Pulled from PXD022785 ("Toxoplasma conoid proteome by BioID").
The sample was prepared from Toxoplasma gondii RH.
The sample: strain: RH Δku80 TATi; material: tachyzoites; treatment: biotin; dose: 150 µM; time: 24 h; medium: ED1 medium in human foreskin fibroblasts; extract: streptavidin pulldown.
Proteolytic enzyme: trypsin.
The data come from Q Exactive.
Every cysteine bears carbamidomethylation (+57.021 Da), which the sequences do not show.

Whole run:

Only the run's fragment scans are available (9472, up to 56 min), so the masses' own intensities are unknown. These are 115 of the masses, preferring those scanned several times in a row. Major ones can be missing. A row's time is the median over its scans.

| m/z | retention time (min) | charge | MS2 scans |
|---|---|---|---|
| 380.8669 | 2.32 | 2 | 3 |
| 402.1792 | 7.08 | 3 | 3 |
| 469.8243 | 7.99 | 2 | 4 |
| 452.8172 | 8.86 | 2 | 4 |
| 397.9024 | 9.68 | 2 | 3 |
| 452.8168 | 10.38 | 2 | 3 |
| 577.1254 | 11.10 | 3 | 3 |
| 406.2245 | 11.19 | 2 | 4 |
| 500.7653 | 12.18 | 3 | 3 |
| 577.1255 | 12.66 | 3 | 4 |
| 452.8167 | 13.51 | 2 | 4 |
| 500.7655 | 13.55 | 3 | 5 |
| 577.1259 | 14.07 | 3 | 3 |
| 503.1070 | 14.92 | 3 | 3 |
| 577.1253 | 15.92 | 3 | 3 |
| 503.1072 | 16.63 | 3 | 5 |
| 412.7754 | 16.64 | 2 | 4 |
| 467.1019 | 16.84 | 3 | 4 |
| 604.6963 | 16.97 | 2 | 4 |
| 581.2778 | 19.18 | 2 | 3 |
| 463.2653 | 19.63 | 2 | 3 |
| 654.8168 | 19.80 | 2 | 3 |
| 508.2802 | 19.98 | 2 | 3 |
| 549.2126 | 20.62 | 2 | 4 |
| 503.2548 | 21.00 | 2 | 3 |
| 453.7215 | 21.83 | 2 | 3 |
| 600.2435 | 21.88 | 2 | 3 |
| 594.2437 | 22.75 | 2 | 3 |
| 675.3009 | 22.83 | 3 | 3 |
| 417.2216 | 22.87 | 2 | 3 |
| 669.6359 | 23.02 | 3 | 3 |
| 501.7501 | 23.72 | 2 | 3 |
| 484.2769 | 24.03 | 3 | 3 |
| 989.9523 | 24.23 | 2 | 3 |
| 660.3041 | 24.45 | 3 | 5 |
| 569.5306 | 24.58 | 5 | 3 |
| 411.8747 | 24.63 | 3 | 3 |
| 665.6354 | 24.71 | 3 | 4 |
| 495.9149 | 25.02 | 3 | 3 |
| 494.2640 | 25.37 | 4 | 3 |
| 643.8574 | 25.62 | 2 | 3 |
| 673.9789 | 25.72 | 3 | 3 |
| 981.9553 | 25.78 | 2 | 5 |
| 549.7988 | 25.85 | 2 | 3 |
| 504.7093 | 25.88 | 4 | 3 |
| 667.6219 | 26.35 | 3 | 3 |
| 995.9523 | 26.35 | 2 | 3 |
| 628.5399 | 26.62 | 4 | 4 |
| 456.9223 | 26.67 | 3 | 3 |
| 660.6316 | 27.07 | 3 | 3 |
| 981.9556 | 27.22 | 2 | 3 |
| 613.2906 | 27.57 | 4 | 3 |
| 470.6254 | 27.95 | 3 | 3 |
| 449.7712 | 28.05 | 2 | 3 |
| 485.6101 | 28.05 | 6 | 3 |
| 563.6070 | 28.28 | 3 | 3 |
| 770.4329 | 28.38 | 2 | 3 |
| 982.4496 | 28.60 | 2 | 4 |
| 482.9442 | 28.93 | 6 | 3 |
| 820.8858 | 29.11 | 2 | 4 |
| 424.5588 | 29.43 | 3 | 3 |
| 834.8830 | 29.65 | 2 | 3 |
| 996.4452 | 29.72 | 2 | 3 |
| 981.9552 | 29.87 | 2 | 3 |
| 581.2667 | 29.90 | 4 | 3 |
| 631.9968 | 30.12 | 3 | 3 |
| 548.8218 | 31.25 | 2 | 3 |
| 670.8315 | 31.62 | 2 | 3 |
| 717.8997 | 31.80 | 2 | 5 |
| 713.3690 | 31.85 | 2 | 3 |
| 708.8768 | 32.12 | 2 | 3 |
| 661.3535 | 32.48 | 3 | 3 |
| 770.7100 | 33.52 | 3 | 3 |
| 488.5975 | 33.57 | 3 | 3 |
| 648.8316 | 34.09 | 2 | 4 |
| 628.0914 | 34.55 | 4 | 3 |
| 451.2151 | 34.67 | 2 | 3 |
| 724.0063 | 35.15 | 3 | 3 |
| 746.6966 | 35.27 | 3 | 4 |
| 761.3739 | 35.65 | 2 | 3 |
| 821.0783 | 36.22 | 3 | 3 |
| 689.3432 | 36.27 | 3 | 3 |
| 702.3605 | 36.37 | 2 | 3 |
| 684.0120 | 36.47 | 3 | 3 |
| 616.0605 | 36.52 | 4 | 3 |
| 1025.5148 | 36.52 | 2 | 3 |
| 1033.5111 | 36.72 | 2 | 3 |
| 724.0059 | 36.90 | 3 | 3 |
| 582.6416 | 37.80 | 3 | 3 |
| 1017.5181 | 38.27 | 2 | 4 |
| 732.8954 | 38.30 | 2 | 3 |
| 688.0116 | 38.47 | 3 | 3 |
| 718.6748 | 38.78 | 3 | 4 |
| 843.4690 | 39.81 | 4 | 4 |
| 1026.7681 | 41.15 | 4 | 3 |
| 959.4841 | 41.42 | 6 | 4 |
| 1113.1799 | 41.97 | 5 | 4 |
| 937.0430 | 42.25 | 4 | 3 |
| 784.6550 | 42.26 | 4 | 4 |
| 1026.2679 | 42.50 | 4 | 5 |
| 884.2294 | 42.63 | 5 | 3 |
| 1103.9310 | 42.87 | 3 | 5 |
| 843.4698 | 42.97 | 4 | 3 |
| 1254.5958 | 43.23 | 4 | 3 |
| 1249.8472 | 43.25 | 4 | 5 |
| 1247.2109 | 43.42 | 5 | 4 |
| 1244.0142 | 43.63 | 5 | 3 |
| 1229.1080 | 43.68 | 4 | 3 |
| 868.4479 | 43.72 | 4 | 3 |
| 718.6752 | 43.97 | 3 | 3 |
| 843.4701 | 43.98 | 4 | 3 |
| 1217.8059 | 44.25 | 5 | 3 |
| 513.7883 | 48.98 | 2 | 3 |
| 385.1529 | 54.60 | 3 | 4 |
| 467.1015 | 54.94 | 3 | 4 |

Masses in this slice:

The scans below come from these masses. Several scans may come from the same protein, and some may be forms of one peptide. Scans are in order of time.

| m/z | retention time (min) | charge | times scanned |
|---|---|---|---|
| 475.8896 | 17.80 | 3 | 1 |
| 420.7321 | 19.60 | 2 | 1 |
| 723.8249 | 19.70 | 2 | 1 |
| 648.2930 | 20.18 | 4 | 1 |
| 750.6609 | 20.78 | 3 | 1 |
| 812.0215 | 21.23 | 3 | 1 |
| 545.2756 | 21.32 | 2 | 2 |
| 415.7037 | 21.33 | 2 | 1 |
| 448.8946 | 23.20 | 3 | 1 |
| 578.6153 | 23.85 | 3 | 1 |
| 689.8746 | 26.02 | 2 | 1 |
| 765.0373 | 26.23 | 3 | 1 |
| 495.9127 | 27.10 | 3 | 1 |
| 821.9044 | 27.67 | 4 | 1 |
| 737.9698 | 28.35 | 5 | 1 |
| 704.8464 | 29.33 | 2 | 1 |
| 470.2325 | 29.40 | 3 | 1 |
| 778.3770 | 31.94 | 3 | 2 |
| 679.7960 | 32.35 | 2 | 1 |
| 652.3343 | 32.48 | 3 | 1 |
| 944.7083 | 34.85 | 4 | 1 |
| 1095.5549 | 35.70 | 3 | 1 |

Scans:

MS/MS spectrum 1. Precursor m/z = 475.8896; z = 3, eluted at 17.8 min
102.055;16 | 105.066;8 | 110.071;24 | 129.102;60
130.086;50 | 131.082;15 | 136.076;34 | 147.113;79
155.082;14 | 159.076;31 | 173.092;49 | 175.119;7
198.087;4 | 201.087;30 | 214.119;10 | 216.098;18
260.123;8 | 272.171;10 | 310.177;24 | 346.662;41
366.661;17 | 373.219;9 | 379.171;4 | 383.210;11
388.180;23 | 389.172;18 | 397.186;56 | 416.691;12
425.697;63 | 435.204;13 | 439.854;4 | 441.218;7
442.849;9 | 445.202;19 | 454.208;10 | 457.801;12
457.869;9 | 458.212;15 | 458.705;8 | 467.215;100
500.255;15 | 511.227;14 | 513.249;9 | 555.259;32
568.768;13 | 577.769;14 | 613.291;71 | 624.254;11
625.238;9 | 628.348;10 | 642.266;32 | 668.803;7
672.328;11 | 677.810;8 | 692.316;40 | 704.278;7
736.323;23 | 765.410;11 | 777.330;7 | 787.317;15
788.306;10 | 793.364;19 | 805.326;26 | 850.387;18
ID: AEAEEMHKNNPR
ID confidence: confident, 99%
Source protein: Uncharacterized protein (TGRH88_050710, A0A7J6JX58)
Annotation:
y10^2+: 613.291
a2: 173.092
b2: 201.087
imm(H): 110.071
imm(E): 102.055
y4: 500.255
y9^2+: 577.769
y9-H2O^2+: 568.768
y6^2+: 383.210
y6: 765.410
y5: 628.348
y2: 272.171
y8^2+: 513.249
y11^2+: 677.810
y11-H2O^2+: 668.803
y1: 175.119

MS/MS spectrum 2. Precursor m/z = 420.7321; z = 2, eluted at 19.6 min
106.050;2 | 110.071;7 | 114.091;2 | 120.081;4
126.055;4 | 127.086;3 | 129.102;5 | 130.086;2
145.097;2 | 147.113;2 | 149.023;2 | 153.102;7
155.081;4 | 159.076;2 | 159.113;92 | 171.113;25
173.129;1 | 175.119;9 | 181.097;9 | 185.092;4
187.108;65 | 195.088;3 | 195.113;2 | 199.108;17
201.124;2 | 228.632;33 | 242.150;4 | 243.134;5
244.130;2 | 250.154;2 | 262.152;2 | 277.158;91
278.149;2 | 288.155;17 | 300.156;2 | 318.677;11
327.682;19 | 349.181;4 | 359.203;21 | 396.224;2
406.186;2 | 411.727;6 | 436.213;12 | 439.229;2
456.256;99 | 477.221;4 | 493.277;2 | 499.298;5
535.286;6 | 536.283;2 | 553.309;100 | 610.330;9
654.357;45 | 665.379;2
ID: SVTPPPSR
ID confidence: confident, 99%
Source protein: Uncharacterized protein (TGRH88_050710, A0A7J6JX58)
Annotation:
y5: 553.309
y4: 456.256
a2: 159.113
y5^2+: 277.158
b2: 187.108
y6: 654.357
y4^2+: 228.632
int TP-CO: 171.113
y3: 359.203
y6^2+: 327.682
int TP: 199.108
b3: 288.155
y6-H2O^2+: 318.677
y1: 175.119
int TP-H2O: 181.097
precursor-H2O^2+: 411.727
int PS: 185.092
y5-NH3: 536.283
y4-NH3: 439.229
int PP: 195.113
int VT: 201.124
y2: 262.152
int VT-CO: 173.129

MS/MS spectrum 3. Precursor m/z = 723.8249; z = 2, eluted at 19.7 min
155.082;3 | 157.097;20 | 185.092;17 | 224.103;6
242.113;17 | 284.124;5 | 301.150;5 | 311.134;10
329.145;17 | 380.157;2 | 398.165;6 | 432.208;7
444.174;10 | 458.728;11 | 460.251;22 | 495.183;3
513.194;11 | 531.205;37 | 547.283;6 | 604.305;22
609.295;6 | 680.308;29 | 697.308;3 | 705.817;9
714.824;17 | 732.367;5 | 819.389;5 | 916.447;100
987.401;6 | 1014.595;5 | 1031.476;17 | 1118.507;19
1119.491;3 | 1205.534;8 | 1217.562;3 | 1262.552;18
ID: SPGSSDPSQGSPTSR
ID confidence: confident, 99%
Source protein: Uncharacterized protein (TGRH88_050710, A0A7J6JX58)
Annotation:
y9: 916.447
b6: 531.205
y14^2+: 680.308
y6: 604.305
y4: 460.251
a2: 157.097
y11: 1118.507
y13: 1262.552
b4: 329.145
y10: 1031.476
b2: 185.092
precursor-H2O^2+: 714.824
b3: 242.113
b6-H2O: 513.194
y9^2+: 458.728
b4-H2O: 311.134
int PGSSD: 444.174
y12: 1205.534
b3-H2O: 224.103
b5-H2O: 398.165
b11: 987.401
y5: 547.283
y8: 819.389
y7: 732.367
a4: 301.150
int PG: 155.082

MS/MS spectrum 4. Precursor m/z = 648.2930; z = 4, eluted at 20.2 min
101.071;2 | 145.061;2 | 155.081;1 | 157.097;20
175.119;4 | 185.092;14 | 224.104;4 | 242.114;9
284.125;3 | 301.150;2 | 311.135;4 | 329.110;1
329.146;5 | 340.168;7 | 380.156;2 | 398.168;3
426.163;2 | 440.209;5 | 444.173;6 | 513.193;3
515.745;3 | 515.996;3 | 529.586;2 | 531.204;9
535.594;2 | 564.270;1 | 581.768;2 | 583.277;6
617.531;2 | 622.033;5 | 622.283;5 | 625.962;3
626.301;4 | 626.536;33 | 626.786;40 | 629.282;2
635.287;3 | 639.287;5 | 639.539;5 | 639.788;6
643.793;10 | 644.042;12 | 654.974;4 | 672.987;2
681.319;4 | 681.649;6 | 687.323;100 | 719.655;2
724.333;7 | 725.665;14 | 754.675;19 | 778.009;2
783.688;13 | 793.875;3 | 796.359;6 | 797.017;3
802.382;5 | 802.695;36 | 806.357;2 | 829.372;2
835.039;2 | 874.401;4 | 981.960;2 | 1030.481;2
Relative to scan 3, this peptide measures about 1143.51 Da heavier. Recurring here: scan 3's b2, b3, b4 and b6. Moved by the same mass, divided by the ion's charge: scan 3's y9^2+ to 1030.481 (y19^2+ here).
ID: SPGSSDPSQGSPTSRPGEAETSCRR
ID confidence: confident, 99%
Source protein: Uncharacterized protein (TGRH88_050710, A0A7J6JX58)
Annotation:
y19^3+: 687.323
y24^4+ iso1: 626.786
y23^3+: 802.695
y24^4+: 626.536
a2: 157.097
y21^3+: 754.675
b2: 185.092
y20^3+: 725.665
y22^3+: 783.688
precursor-NH3^4+: 644.042
precursor-H2O^4+: 643.793
b3: 242.114
b6: 531.204
y5^2+: 340.168
int PGSSD: 444.173
y16^3+: 583.277
b4: 329.146
y14^2+: 802.382
y7^2+: 440.209
y18^3+: 654.974
b3-H2O: 224.104
b4-H2O: 311.135
y17^3+ iso1: 626.301
y1: 175.119
b6-H2O: 513.193
b5-H2O: 398.168
y14-NH3^2+: 793.875
y17^3+: 625.962
int PGE: 284.125
y18^2+: 981.960
int GS: 145.061
y19^2+: 1030.481
y10^2+: 581.768
y24^3+: 835.039
a4: 301.150
imm(Q): 101.071
int PG: 155.081
y15^3+: 564.270

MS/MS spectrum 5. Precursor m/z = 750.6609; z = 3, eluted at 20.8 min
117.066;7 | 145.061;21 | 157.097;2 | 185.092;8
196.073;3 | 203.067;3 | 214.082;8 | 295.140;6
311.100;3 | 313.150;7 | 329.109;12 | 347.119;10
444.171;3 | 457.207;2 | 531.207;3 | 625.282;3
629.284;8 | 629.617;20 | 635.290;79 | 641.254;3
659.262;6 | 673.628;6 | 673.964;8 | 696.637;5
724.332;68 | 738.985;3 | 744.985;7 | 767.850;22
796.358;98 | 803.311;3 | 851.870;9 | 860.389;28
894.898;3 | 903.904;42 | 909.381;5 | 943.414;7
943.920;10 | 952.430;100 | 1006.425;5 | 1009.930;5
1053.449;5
ID: GSSDPSQGSPTSRPGEAETSCR
ID confidence: confident, 99%
Source protein: Uncharacterized protein (TGRH88_050710, A0A7J6JX58)
Annotation:
y18^2+: 952.430
y15^2+: 796.358
y13^2+: 724.332
y17^2+: 903.904
y16^2+: 860.389
y14^2+: 767.850
b2: 145.061
b4-H2O: 329.109
y18-NH3^2+: 943.920
b4: 347.119
y16-NH3^2+: 851.870
b3-H2O: 214.082
y19^3+ iso1: 673.964
int PS: 185.092
precursor-NH3^3+: 744.985
int PSQ: 313.150
a2: 117.066
b7: 659.262
y19^3+: 673.628
int PSQ-H2O: 295.140
y9: 1006.425
y17-H2O^2+: 894.898
b9: 803.311
b5: 444.171
int SD: 203.067
b7-H2O: 641.254
y11^2+: 625.282
b6: 531.207
int PS-CO: 157.097

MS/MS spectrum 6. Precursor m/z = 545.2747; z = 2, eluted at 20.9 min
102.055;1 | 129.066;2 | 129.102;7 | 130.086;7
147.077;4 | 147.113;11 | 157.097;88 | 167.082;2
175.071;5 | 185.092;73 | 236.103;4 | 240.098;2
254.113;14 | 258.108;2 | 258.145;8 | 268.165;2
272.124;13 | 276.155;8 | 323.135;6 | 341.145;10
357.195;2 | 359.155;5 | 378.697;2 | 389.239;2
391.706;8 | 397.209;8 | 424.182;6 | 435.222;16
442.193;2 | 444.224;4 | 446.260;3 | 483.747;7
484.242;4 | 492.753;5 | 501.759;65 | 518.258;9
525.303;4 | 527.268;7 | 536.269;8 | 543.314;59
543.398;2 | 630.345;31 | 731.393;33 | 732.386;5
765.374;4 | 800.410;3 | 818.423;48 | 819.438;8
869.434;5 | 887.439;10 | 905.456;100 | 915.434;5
ID: SPSSTSPGLEK
ID confidence: confident, 99%
Source protein: Uncharacterized protein (TGRH88_050710, A0A7J6JX58)
Annotation:
y9: 905.456
a2: 157.097
b2: 185.092
y10^2+: 501.759
y5: 543.314
y8: 818.423
y7: 731.393
y6: 630.345
b3-H2O: 254.113
b3: 272.124
y1: 147.113
b4-H2O: 341.145
y9-H2O: 887.439
y2: 276.155
precursor-H2O^2+: 536.269
y2-H2O: 258.145
int PGLE: 397.209
y1-H2O: 129.102
y1-NH3: 130.086
b4: 359.155
y10-H2O^2+: 492.753
int SS: 175.071
int SS-CO: 147.077
y5-H2O: 525.303
y9-H2O^2+: 444.224
y4: 446.260
y8-H2O: 800.410
b5-H2O: 442.193
b2-H2O: 167.082
y7-H2O^2+: 357.195
y3: 389.239
int PGL: 268.165
imm(E): 102.055

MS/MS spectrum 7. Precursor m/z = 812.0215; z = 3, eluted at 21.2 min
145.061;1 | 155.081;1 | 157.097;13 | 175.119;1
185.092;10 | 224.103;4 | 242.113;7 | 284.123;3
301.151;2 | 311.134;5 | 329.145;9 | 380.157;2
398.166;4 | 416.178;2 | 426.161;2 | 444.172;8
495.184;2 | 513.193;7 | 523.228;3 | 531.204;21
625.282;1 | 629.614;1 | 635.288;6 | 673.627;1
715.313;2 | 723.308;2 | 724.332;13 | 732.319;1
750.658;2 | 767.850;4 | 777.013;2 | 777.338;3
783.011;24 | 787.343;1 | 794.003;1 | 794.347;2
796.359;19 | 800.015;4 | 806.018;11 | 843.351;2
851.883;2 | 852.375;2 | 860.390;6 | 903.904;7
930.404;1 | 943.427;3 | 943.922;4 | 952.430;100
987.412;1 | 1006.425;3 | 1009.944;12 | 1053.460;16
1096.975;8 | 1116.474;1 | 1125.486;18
Relative to scan 4, this peptide measures about 156.10 Da lighter. The peaks in common include scan 4's b2, b3, b4, b6 and y1. Moved by the same mass, divided by the ion's charge: scan 4's y14^2+ to 724.332 (y13^2+ here), y18^2+ to 903.904 (y17^2+ here), y19^2+ to 952.430 (y18^2+ here), y23^3+ to 750.658 (y22^3+ here), y24^3+ to 783.011 (y23^3+ here).
ID: SPGSSDPSQGSPTSRPGEAETSCR
ID confidence: confident, 99%
Source protein: Uncharacterized protein (TGRH88_050710, A0A7J6JX58)
Annotation:
y18^2+: 952.430
y23^3+: 783.011
b6: 531.204
y15^2+: 796.359
y22^2+: 1125.486
y20^2+: 1053.460
y13^2+: 724.332
a2: 157.097
y19^2+: 1009.944
precursor-H2O^3+: 806.018
b2: 185.092
b4: 329.145
int PGSSD: 444.172
y21^2+: 1096.975
b3: 242.113
y17^2+: 903.904
b6-H2O: 513.193
y16^2+: 860.390
b4-H2O: 311.134
y18-NH3^2+: 943.922
y14^2+: 767.850
b3-H2O: 224.103
b5-H2O: 398.166
y18-H2O^2+: 943.427
y9: 1006.425
y4: 523.228
int PGE: 284.123
y22^3+: 750.658
y6: 723.308
b5: 416.178
b9: 843.351
a4: 301.151
y16-NH3^2+: 851.883
y22-H2O^2+: 1116.474
int PG: 155.081
y1: 175.119
y11^2+: 625.282
int GS: 145.061

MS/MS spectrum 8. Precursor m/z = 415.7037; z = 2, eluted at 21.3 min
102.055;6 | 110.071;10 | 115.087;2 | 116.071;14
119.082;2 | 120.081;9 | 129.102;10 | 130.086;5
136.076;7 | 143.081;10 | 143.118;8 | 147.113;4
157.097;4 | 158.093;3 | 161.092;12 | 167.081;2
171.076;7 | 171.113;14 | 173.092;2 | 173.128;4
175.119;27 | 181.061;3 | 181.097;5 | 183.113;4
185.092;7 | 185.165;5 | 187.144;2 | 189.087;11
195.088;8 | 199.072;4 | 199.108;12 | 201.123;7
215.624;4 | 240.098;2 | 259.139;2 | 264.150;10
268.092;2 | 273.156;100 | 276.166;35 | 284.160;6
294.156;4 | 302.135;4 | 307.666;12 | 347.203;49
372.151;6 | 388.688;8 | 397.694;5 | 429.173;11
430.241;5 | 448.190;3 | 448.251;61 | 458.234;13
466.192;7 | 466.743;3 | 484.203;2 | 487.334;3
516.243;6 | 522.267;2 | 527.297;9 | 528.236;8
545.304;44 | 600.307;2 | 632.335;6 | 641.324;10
ID: (pyro)-QSSPTATR
ID confidence: confident, 99%
Source protein: Uncharacterized protein (TGRH88_050710, A0A7J6JX58)
Annotation:
y5^2+: 273.156
y4: 448.251
y3: 347.203
y5: 545.304
y2: 276.166
y1: 175.119
int PT-CO: 171.113
y6-H2O^2+: 307.666
int PT: 199.108
y5-H2O^2+: 264.150
y5-H2O: 527.297
a2: 171.076
b5-H2O: 466.192
int SP: 185.092
y6: 632.335
int PT-H2O: 181.097
y4-H2O: 430.241
int SP-CO: 157.097
y4-H2O^2+: 215.624
b2: 199.072
b2-H2O: 181.061
y1-NH3: 158.093
y2-NH3: 259.139
int TA: 173.092
int SP-H2O: 167.081
b3-H2O: 268.092
b5: 484.203

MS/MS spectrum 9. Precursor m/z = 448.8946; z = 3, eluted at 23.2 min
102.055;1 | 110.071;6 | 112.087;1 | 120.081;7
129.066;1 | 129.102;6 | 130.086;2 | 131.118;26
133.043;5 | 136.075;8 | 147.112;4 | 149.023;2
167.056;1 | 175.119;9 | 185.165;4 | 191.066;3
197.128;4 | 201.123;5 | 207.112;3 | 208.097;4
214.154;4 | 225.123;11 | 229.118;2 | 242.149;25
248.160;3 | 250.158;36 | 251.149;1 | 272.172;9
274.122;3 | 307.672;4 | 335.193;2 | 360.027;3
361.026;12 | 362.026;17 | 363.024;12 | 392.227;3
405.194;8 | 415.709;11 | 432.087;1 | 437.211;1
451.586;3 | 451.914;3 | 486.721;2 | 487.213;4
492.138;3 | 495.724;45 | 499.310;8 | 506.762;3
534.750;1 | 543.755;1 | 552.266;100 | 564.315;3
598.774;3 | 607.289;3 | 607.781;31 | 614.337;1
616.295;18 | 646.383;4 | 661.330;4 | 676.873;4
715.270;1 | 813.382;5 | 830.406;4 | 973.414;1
ID: LQICSEDARPR
ID confidence: confident, 99%
Source protein: Uncharacterized protein (TGRH88_050710, A0A7J6JX58)
Annotation:
y9^2+: 552.266
y8^2+: 495.724
y4^2+: 250.158
y10-NH3^2+: 607.781
b2: 242.149
y10^2+: 616.295
b2-NH3: 225.123
y7^2+: 415.709
y2: 272.172
y1: 175.119
y4: 499.310
imm(C(cam)): 133.043
y7-NH3: 813.382
a2: 214.154
y8-NH3^2+: 487.213
y7: 830.406
y5^2+: 307.672
y10-H2O^2+: 607.289
int CSED: 492.138
int IC: 274.122
y8-H2O^2+: 486.721
y9-NH3^2+: 543.755
y8-NH3: 973.414
imm(E): 102.055
imm(R-NH3): 112.087
y5: 614.337

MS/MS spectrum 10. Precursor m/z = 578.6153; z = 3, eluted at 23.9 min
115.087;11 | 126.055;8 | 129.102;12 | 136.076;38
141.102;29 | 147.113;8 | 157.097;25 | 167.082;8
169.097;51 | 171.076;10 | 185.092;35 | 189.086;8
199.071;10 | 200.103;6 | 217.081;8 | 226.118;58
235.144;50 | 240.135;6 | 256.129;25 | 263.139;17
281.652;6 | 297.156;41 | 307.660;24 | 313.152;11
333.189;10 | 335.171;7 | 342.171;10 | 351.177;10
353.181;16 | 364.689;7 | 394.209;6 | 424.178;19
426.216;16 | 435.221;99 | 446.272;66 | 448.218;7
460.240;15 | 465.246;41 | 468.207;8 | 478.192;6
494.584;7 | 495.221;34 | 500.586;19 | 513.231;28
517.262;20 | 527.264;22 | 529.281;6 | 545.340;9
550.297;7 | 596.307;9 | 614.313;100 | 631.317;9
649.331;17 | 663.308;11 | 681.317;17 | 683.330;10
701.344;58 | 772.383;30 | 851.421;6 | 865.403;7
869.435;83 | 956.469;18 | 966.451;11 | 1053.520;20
ID: ESPQAPAPSPASPGPSEK
ID confidence: confident, 99%
Source protein: Uncharacterized protein (TGRH88_050710, A0A7J6JX58)
Annotation:
y6: 614.313
y9^2+: 435.221
y9: 869.435
y7: 701.344
int PQ: 226.118
int AP: 169.097
int PQA: 297.156
int PQAPA: 465.246
int SP: 185.092
b5-H2O: 495.221
y8: 772.383
int AP-CO: 141.102
b5: 513.231
int APS: 256.129
int SP-CO: 157.097
y6^2+: 307.660
y11^2+: 527.264
y5: 517.262
y11: 1053.520
b4-H2O: 424.178
y10: 956.469
b7: 681.317
int PAPS: 353.181
y9-H2O^2+: 426.216
y4: 460.240
y1-H2O: 129.102
int SPQ: 313.152
b7-H2O: 663.308
b2-H2O: 199.071
y7-H2O^2+: 342.171
y7-H2O: 683.330
y7^2+: 351.177
y6-H2O: 596.307
a2: 189.086
int PGPSE: 468.207
y1: 147.113
b2: 217.081
int SP-H2O: 167.082
b9: 865.403
y9-H2O: 851.421
int APA: 240.135
int PQAP: 394.209
int QA: 200.103

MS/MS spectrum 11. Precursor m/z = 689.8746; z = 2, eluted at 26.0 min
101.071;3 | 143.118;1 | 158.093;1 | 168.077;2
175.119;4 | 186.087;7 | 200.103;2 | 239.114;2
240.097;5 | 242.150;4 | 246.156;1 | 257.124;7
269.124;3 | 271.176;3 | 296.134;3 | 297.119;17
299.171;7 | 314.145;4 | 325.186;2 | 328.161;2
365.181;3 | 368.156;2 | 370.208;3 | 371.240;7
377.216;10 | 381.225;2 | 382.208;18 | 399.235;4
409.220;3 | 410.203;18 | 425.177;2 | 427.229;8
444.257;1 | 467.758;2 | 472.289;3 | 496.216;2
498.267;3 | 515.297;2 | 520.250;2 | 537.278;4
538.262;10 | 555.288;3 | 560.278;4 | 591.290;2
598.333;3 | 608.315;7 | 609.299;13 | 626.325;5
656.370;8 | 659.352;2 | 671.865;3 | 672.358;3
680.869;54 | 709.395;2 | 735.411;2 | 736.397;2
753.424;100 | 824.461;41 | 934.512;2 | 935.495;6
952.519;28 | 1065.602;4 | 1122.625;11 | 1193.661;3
ID: QGAGLQAPPSTPVR
ID confidence: confident, 99%
Source protein: Uncharacterized protein (TGRH88_050710, A0A7J6JX58)
Annotation:
y7: 753.424
precursor-H2O^2+: 680.869
y8: 824.461
y9: 952.519
b5-NH3: 410.203
b4-NH3: 297.119
b7-NH3: 609.299
y11: 1122.625
b6-NH3: 538.262
y7^2+: 377.216
y6: 656.370
b5: 427.229
y3: 371.240
b3: 257.124
b2: 186.087
b7-H2O: 608.315
int GLQ: 299.171
y9-NH3: 935.495
b3-NH3: 240.097
b7: 626.325
y10: 1065.602
y1: 175.119
a5: 399.235
b6-H2O: 537.278
b4: 314.145
int LQ: 242.150
b4-H2O: 296.134
int AGLQ: 370.208
b5-H2O: 409.220
y12: 1193.661
a1: 101.071
b6: 555.288
a7: 598.333
y4: 472.289
y7-NH3: 736.397
b3-H2O: 239.114
b2-H2O: 168.077
y7-H2O: 735.411
y9-H2O^2+: 467.758
int QA: 200.103
y9-H2O: 934.512
a2: 158.093

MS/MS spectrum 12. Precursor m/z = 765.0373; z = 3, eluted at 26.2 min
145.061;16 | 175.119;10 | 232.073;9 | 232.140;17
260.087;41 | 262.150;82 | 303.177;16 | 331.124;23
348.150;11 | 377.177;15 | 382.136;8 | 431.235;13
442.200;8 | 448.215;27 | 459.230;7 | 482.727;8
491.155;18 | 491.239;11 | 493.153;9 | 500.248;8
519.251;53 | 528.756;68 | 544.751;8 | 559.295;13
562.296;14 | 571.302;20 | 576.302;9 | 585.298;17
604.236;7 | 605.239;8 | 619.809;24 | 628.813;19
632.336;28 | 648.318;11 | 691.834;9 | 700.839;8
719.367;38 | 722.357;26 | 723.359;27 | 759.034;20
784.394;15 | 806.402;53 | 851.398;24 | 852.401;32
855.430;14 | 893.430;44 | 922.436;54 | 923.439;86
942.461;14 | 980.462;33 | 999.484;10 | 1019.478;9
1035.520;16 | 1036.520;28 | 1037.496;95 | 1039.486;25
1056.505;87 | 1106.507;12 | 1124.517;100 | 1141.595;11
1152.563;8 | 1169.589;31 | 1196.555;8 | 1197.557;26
ID: QSSRPLDASGGISGSSSSLAADSR
ID confidence: confident, 99%
Source protein: Uncharacterized protein (TGRH88_050710, A0A7J6JX58)
Annotation:
y12: 1124.517
b11: 1056.505
y2: 262.150
b11^2+: 528.756
y5: 519.251
y8: 806.402
y9: 893.430
y7: 719.367
y10: 980.462
b12: 1169.589
y6: 632.336
y4: 448.215
b11-NH3: 1039.486
b13-H2O^2+: 619.809
int DASG: 331.124
precursor-H2O^3+: 759.034
b13^2+: 628.813
b12^2+: 585.298
int SG: 145.061
b7: 784.394
y3: 377.177
b8: 855.430
b9: 942.461
a4: 431.235
y12-H2O: 1106.507
b10-H2O^2+: 491.239
b14-H2O^2+: 648.318
a12: 1141.595
b10: 999.484
y1: 175.119
y11-H2O: 1019.478
b15-H2O^2+: 691.834
b4-NH3: 442.200
b10^2+: 500.248
b15^2+: 700.839
b12-NH3: 1152.563
b4: 459.230

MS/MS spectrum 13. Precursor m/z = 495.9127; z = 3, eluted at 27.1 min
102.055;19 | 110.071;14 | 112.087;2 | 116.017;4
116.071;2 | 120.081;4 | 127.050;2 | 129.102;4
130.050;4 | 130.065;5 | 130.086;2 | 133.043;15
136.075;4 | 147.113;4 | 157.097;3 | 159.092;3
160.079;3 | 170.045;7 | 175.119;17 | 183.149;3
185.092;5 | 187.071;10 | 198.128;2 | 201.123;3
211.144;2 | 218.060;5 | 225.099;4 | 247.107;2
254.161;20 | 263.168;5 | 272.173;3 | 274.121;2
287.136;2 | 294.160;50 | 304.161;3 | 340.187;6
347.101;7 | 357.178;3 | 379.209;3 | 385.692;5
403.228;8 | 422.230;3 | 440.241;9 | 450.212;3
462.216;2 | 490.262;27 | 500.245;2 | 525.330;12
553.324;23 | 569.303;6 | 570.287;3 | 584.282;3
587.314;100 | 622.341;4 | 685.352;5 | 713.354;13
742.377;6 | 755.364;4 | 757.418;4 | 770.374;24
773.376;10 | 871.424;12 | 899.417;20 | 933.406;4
ID: RPWLCGEPSVER
ID confidence: confident, 99%
Source protein: Uncharacterized protein (TGRH88_050710, A0A7J6JX58)
Annotation:
y5: 587.314
y5^2+: 294.160
y4: 490.262
b6: 770.374
b4: 553.324
b7: 899.417
b2: 254.161
imm(E): 102.055
y1: 175.119
imm(C(cam)): 133.043
b5: 713.354
a7: 871.424
a4: 525.330
int GE: 187.071
y7: 773.376
b3: 440.241
y3: 403.228
int CGE: 347.101
a6: 742.377
y5-H2O: 569.303
int CG: 218.060
int PS: 185.092
b6^2+: 385.692
y8: 933.406
y7-H2O: 755.364
y2: 304.161
y5-NH3: 570.287
int PS-CO: 157.097
imm(W): 159.092
b7^2+: 450.212
b5^2+: 357.178
b3-H2O: 422.230
y2-NH3: 287.136
int LC: 274.121
imm(R-NH3): 112.087

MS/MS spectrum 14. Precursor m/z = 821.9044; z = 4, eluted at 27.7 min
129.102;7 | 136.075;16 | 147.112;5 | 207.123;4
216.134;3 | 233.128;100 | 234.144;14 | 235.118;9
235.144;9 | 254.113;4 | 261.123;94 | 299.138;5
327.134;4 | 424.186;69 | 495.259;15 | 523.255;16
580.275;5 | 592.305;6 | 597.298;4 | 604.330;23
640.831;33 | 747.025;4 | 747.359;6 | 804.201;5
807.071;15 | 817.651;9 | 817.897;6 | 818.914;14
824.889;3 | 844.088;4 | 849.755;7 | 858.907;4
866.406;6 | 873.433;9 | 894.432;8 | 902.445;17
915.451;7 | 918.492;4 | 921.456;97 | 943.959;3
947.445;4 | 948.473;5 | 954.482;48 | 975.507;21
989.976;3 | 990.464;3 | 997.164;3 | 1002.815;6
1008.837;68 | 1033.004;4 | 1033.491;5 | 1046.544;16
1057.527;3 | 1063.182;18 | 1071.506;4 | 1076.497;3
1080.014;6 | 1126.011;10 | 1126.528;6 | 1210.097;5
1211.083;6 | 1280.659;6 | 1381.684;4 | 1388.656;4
ID: PYYVGSAQPTRPEMAPGTTPHAGGGSIPSSVSK
ID confidence: confident, 99%
Source protein: Uncharacterized protein (TGRH88_050710, A0A7J6JX58)
Annotation:
a2: 233.128
y29^3+: 921.456
b2: 261.123
b3: 424.186
y31^3+: 1008.837
y30^3+: 954.482
y14^2+: 640.831
y6: 604.330
y11: 975.507
y32^3+: 1063.182
y28^3+: 902.445
b4: 523.255
imm(Y): 136.075
y12: 1046.544
y25^3+: 807.071
a4: 495.259
y2: 234.144
y18^2+: 818.914
precursor-NH3^4+: 817.651
int PH: 235.118
b27^3+: 894.432
y26^3+: 849.755
y1-H2O: 129.102
y14: 1280.659
precursor-NH3^4+ iso1: 817.897
y13^2+: 592.305
b21^3+ iso1: 747.359
b8: 866.406
y1: 147.112
int YY-CO: 299.138
b5: 580.275
y25^2+: 1210.097
int YY: 327.134
y22^2+: 1033.004
int PH-CO: 207.123
y10: 918.492
b21^3+: 747.025
y2-H2O: 216.134
b15^2+: 824.889

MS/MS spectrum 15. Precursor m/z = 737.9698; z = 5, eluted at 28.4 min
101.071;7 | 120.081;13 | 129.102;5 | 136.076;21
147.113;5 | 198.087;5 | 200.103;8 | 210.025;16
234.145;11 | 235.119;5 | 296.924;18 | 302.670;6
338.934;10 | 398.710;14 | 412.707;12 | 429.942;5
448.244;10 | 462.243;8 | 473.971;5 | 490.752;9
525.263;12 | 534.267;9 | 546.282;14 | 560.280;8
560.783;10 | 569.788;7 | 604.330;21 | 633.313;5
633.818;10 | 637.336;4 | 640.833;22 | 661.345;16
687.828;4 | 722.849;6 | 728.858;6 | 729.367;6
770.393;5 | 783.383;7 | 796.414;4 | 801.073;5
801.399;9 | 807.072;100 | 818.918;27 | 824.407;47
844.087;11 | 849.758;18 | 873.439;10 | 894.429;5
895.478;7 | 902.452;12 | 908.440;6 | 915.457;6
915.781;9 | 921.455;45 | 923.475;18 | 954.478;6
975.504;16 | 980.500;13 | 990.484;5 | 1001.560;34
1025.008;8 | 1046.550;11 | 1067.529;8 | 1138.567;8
ID: FPRPYYVGSAQPTRPEMAPGTTPHAGGGSIPSSVSK selected as M+1
ID confidence: probable, 90%
Source protein: Uncharacterized protein (TGRH88_050710, A0A7J6JX58)
Annotation:
y25^3+: 807.072
b6: 824.407
y29^3+: 921.455
y18^2+: 818.918
y14^2+: 640.833
imm(Y): 136.076
y6: 604.330
b7: 923.475
y26^3+: 849.758
b5: 661.345
y11: 975.504
y18^3+: 546.282
b8: 980.500
imm(F): 120.081
b9-H2O^2+: 525.263
y28^3+: 902.452
b6^2+: 412.707
y2: 234.145
y12: 1046.550
y27^3+: 873.439
b10-H2O^2+: 560.783
b11^2+: 633.818
b9^2+: 534.267
b8^2+: 490.752
b10: 1138.567
b9: 1067.529
int AQ: 200.103
b7^2+: 462.243
b18^2+: 1025.008
imm(Q): 101.071
a7: 895.478
b10^2+: 569.788
b16-NH3^2+: 915.457
y30^3+: 954.478
y6^2+: 302.670
y1: 147.113
y1-H2O: 129.102
int PH: 235.119
y17^2+: 770.393
a6: 796.414

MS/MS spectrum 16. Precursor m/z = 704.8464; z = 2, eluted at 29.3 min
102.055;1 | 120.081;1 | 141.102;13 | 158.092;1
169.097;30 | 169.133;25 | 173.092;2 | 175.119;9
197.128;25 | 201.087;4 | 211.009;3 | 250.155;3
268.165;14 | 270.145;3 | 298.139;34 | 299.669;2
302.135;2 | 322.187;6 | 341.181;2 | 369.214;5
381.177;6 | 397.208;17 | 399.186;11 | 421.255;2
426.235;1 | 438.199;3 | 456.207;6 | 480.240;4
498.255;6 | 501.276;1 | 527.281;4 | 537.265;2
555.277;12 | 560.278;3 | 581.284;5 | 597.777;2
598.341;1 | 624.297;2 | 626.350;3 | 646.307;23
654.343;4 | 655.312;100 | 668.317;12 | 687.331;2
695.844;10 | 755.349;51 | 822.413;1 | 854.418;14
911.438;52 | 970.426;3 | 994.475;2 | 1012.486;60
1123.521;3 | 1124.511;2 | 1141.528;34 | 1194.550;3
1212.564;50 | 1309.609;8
ID: VPAETGVSSCVFR
ID confidence: confident, 99%
Source protein: Uncharacterized protein (TGRH88_050710, A0A7J6JX58)
Annotation:
y12^2+: 655.312
y9: 1012.486
y8: 911.438
y6: 755.349
y11: 1212.564
y10: 1141.528
int PAE: 298.139
int PA: 169.097
a2: 169.133
b2: 197.128
y12-H2O^2+: 646.307
b4: 397.208
y7: 854.418
b3: 268.165
int PA-CO: 141.102
b6: 555.277
y5: 668.317
int PAET: 399.186
precursor-H2O^2+: 695.844
y1: 175.119
y12: 1309.609
int PAETG: 456.207
b5: 498.255
y2: 322.187
a4: 369.214
y4: 581.284
a6: 527.281
b5-H2O: 480.240
int AE: 201.087
b7: 654.343
a7: 626.350
y10-H2O: 1123.521
y11-H2O: 1194.550
b3-H2O: 250.155
b10-H2O: 970.426
int AE-CO: 173.092
b6-H2O: 537.265
int AET: 302.135
y3: 421.255
y10-NH3: 1124.511
y9-H2O: 994.475
y11-H2O^2+: 597.777
imm(F): 120.081
y1-NH3: 158.092
imm(E): 102.055

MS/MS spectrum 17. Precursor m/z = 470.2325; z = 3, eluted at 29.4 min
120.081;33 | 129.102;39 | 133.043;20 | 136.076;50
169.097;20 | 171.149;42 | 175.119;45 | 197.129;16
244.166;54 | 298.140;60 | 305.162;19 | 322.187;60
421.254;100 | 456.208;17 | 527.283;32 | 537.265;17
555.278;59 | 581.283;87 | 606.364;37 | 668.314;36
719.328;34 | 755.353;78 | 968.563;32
Same neutral mass as scan 16, at another charge and at about the same time. Shared peaks include that scan's b2, b6, y1, y2, y3, y4, y5 and y6.
ID: VPAETGVSSCVFR
ID confidence: confident, 99%
Source protein: Uncharacterized protein (TGRH88_050710, A0A7J6JX58)
Annotation:
y3: 421.254
y4: 581.283
y6: 755.353
int PAE: 298.140
y2: 322.187
b6: 555.278
y1: 175.119
y5: 668.314
imm(F): 120.081
a6: 527.283
imm(C(cam)): 133.043
int PA: 169.097
y2-NH3: 305.162
b6-H2O: 537.265
int PAETG: 456.208
b2: 197.129

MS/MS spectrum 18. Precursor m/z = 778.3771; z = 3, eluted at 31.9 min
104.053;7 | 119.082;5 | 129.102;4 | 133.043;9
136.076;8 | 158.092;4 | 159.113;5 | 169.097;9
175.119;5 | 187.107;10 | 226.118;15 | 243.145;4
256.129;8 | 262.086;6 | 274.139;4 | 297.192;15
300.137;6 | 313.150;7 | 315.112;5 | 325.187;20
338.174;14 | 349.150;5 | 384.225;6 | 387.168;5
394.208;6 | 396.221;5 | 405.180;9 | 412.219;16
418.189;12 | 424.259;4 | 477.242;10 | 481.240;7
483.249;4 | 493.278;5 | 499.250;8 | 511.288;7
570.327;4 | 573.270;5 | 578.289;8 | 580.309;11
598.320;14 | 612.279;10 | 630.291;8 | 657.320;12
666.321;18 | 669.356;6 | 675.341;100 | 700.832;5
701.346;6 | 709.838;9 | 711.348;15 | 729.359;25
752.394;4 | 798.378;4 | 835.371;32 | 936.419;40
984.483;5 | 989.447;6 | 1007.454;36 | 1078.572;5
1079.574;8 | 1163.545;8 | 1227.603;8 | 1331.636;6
ID: VSMSPAGVSVSPAGVATCPTGSTGR
ID confidence: confident, 99%
Source protein: Uncharacterized protein (TGRH88_050710, A0A7J6JX58)
Annotation:
y7: 675.341
y9: 936.419
y10: 1007.454
y8: 835.371
b8: 729.359
int PAGV: 325.187
y14^2+: 666.321
int PAGVS: 412.219
int PAG: 226.118
b8-H2O: 711.348
y7^2+: 338.174
y8^2+: 418.189
y5: 477.242
b7-H2O: 612.279
b2: 187.107
y15^2+: 709.838
imm(C(cam)): 133.043
b2-H2O: 169.097
b4: 405.180
b7: 630.291
y12: 1163.545
int SPA: 256.129
y6: 578.289
b14: 1227.603
imm(M): 104.053
int SPAG: 313.150
int PAGVSV: 511.288
y10-H2O: 989.447
b3-H2O: 300.137
int TC: 262.086
y14: 1331.636
y15-H2O^2+: 700.832
b11-H2O: 984.483
a2: 159.113
b6: 573.270
b4-H2O: 387.168
int PAGVA: 396.221
y1: 175.119
b9-H2O: 798.378
y1-NH3: 158.092
int SVS: 274.139

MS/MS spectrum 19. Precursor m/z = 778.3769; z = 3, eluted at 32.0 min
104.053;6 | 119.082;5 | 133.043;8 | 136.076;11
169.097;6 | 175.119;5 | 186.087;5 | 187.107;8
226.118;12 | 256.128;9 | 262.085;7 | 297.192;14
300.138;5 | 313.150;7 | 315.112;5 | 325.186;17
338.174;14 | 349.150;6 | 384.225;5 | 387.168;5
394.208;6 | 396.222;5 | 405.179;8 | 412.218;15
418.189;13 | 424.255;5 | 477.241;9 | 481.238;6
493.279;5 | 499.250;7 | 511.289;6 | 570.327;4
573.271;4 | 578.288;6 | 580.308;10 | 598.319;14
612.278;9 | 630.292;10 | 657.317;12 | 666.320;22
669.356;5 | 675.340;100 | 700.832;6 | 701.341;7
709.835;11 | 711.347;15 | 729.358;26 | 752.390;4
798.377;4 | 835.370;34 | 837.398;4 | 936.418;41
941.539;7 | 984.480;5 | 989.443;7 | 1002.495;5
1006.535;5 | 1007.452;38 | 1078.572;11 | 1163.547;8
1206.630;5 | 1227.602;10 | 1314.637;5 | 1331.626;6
Same precursor as scan 18 and at about the same time. The peaks in common include that scan's y8, y8^2+, y9, y10, y12, y14, y14^2+ and y15^2+.
ID: VSMSPAGVSVSPAGVATCPTGSTGR
ID confidence: confident, 99%
Source protein: Uncharacterized protein (TGRH88_050710, A0A7J6JX58)
Annotation:
y7: 675.340
y9: 936.418
y10: 1007.452
y8: 835.370
b8: 729.358
y14^2+: 666.320
int PAGV: 325.186
b8-H2O: 711.347
int PAGVS: 412.218
y7^2+: 338.174
y8^2+: 418.189
y14-H2O^2+: 657.317
int PAG: 226.118
y15^2+: 709.835
b7: 630.292
b14: 1227.602
b7-H2O: 612.278
int SPA: 256.128
y5: 477.241
imm(C(cam)): 133.043
b2: 187.107
b4: 405.179
y12: 1163.547
int SPAG: 313.150
int TC: 262.085
y10-H2O: 989.443
y6: 578.288
imm(M): 104.053
y15-H2O^2+: 700.832
b2-H2O: 169.097
y14: 1331.626
int PAGVSV: 511.289
int PAGVA: 396.222
b3-H2O: 300.138
b11: 1002.495
y1: 175.119
b4-H2O: 387.168
b11-H2O: 984.480
b6: 573.271
b9-H2O: 798.377

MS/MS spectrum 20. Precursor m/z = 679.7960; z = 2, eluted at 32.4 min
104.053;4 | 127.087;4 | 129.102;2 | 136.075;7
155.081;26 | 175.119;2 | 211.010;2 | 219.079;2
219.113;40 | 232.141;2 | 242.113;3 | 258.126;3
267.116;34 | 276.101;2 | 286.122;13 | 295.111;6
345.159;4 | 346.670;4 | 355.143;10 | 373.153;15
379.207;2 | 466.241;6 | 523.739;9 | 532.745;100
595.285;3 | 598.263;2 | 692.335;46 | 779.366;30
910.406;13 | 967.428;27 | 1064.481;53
ID: YMPGMSPESFGR
ID confidence: confident, 99%
Source protein: Uncharacterized protein (TGRH88_050710, A0A7J6JX58)
Annotation:
y10^2+: 532.745
y10: 1064.481
y6: 692.335
a2: 267.116
y7: 779.366
y9: 967.428
int PG: 155.081
int PGMS: 373.153
y8: 910.406
int MPG: 286.122
y10-H2O^2+: 523.739
imm(Y): 136.075
y4: 466.241
b2: 295.111
y6^2+: 346.670
int PG-CO: 127.087
imm(M): 104.053
y5: 595.285
y11^2+: 598.263
y3: 379.207
int GMS: 276.101
y1: 175.119
y2: 232.141
int MS: 219.079

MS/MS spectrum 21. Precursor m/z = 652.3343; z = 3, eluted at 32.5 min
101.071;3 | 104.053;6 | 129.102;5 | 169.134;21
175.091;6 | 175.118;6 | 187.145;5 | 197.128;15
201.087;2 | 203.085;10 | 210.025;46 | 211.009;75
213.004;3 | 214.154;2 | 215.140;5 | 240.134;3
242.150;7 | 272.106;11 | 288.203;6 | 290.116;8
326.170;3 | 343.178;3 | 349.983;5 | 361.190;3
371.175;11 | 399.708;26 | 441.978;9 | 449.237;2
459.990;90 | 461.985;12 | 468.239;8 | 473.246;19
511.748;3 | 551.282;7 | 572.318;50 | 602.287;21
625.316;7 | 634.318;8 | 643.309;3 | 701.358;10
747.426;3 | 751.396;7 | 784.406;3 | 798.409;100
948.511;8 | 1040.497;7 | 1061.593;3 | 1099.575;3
ID: MASVPVN(deam)GVTTVPVEGGPSR
ID confidence: probable, 90%
Source protein: Uncharacterized protein (TGRH88_050710, A0A7J6JX58)
Annotation:
y8: 798.409
y8^2+: 399.708
y6: 602.287
y5: 473.246
b3-H2O: 272.106
b4-H2O: 371.175
b2: 203.085
y7: 701.358
b3: 290.116
b11-H2O: 1040.497
imm(M): 104.053
y1: 175.118
a2: 175.091
y11: 1099.575
int PVE: 326.170
y9^2+: 449.237

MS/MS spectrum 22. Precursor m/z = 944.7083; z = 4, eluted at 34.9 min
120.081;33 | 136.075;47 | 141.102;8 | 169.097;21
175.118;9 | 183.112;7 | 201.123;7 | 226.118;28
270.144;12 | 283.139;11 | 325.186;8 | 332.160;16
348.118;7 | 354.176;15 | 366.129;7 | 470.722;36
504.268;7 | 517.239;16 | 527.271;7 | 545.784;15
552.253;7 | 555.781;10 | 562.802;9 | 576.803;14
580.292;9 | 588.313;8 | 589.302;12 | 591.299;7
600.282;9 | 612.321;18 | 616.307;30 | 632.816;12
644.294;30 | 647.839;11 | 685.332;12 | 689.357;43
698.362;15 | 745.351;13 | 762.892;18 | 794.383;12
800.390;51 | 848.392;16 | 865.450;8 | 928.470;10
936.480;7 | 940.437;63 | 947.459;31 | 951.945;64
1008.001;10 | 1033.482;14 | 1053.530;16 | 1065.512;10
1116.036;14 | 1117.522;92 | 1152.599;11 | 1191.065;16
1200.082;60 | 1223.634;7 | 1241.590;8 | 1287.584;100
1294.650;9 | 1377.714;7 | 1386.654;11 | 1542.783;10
ID: LSSPSGRPDGVVAATFPAYPQGAYVPSYPGWNSSHR
ID confidence: probable, 90%
Source protein: Uncharacterized protein (TGRH88_050710, A0A7J6JX58)
Annotation:
y11: 1287.584
y20^2+: 1117.522
y17^2+: 951.945
y8: 940.437
imm(Y): 136.075
b15-H2O^2+: 689.357
y8^2+: 470.722
imm(F): 120.081
int PQGAYV: 616.307
y11^2+: 644.294
int PQ: 226.118
int PA: 169.097
b13^2+: 612.321
b16-H2O^2+: 762.892
b11: 1053.530
int PAY: 332.160
y21^2+: 1191.065
y13^3+: 517.239
int PQGA: 354.176
b15^2+: 698.362
b12^2+: 576.803
y18^2+: 1033.482
y20^3+: 745.351
b3-H2O: 270.144
y12: 1386.654
b14^2+: 647.839
int PQG: 283.139
b12: 1152.599
b19-H2O^2+: 928.470
b16: 1542.783
y5: 600.282
y1: 175.118
y22^2+: 1241.590
int PA-CO: 141.102
b2-H2O: 183.112
y9^2+: 552.253
b11^2+: 527.271
b15-H2O: 1377.714
b13: 1223.634
b2: 201.123

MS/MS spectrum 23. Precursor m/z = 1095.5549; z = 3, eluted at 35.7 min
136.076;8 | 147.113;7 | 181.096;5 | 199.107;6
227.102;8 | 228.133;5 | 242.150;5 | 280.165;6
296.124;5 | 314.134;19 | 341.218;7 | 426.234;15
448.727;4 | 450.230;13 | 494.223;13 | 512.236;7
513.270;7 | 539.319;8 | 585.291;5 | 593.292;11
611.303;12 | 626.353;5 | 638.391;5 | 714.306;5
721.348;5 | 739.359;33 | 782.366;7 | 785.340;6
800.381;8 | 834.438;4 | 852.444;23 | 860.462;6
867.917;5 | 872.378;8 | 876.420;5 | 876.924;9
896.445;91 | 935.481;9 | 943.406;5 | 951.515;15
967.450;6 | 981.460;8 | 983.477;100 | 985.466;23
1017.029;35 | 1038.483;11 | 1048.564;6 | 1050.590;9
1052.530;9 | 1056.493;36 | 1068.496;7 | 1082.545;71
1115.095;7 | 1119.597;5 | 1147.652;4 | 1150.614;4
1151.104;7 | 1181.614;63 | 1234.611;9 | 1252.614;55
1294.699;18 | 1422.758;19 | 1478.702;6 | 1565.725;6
ID: IASPSEGSAGQAPVPESPTVQIVVSPSYVSTSR
ID confidence: probable, 90%
Source protein: Uncharacterized protein (TGRH88_050710, A0A7J6JX58)
Annotation:
y9: 983.477
y8: 896.445
y10: 1082.545
y11: 1181.614
b14: 1252.614
b12: 1056.493
y19^2+: 1017.029
y13: 1422.758
int PSE: 314.134
y12: 1294.699
int PTVQ: 426.234
y4: 450.230
int PESPTV: 611.303
b12-H2O: 1038.483
b14-H2O: 1234.611
int PTVQI: 539.319
b9: 800.381
imm(Y): 136.076
int PE: 227.102
int VQI: 341.218
b9-H2O: 782.366
int PESPT: 512.236
y21^2+: 1115.095
y16^2+: 860.462
b11-H2O: 967.450
int PT: 199.107
b16: 1478.702
int PSE-H2O: 296.124
int QI: 242.150
b6: 585.291
int PT-H2O: 181.096
int VQ: 228.133
y8^2+: 448.727
y22^2+: 1150.614

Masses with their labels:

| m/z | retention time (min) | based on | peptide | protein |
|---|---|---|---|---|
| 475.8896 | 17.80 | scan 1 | AEAEEMHKNNPR | Uncharacterized protein (A0A7J6JX58) |
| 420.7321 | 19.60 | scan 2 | SVTPPPSR | Uncharacterized protein (A0A7J6JX58) |
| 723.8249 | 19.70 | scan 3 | SPGSSDPSQGSPTSR | Uncharacterized protein (A0A7J6JX58) |
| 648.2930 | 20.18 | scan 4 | SPGSSDPSQGSPTSRPGEAETSCRR | Uncharacterized protein (A0A7J6JX58) |
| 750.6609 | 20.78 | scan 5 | GSSDPSQGSPTSRPGEAETSCR | Uncharacterized protein (A0A7J6JX58) |
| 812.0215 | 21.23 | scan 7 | SPGSSDPSQGSPTSRPGEAETSCR | Uncharacterized protein (A0A7J6JX58) |
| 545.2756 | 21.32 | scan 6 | SPSSTSPGLEK | Uncharacterized protein (A0A7J6JX58) |
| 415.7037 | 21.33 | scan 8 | (pyro)-QSSPTATR | Uncharacterized protein (A0A7J6JX58) |
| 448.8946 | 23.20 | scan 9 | LQICSEDARPR | Uncharacterized protein (A0A7J6JX58) |
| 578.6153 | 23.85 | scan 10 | ESPQAPAPSPASPGPSEK | Uncharacterized protein (A0A7J6JX58) |
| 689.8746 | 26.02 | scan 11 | QGAGLQAPPSTPVR | Uncharacterized protein (A0A7J6JX58) |
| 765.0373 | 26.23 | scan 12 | QSSRPLDASGGISGSSSSLAADSR | Uncharacterized protein (A0A7J6JX58) |
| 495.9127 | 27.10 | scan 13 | RPWLCGEPSVER | Uncharacterized protein (A0A7J6JX58) |
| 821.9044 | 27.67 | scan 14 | PYYVGSAQPTRPEMAPGTTPHAGGGSIPSSVSK | Uncharacterized protein (A0A7J6JX58) |
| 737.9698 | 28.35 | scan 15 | FPRPYYVGSAQPTRPEMAPGTTPHAGGGSIPSSVSK selected as M+1 | Uncharacterized protein (A0A7J6JX58) |
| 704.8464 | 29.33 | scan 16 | VPAETGVSSCVFR | Uncharacterized protein (A0A7J6JX58) |
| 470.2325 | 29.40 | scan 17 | VPAETGVSSCVFR | Uncharacterized protein (A0A7J6JX58) |
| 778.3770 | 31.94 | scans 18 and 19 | VSMSPAGVSVSPAGVATCPTGSTGR | Uncharacterized protein (A0A7J6JX58) |
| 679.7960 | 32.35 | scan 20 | YMPGMSPESFGR | Uncharacterized protein (A0A7J6JX58) |
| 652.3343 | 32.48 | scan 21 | MASVPVN(deam)GVTTVPVEGGPSR | Uncharacterized protein (A0A7J6JX58) |
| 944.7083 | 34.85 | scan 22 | LSSPSGRPDGVVAATFPAYPQGAYVPSYPGWNSSHR | Uncharacterized protein (A0A7J6JX58) |
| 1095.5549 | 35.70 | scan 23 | IASPSEGSAGQAPVPESPTVQIVVSPSYVSTSR | Uncharacterized protein (A0A7J6JX58) |

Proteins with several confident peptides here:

- Scans 1, 2, 3, 4, 5, 6, 7, 8, 9, 10, 11, 12, 13, 14, 15, 16, 17, 18, 19, 20, 21, 22 and 23: 21 peptides of Uncharacterized protein (TGRH88_050710, A0A7J6JX58). These scans cover residues 2240-2250, 2661-2672, 2676-2687, 2783-2796, 2809-2833, 2835-2846, 2849-2856, 2860-2903, 2915-2950 and 3020-3163 of its 4497 residues.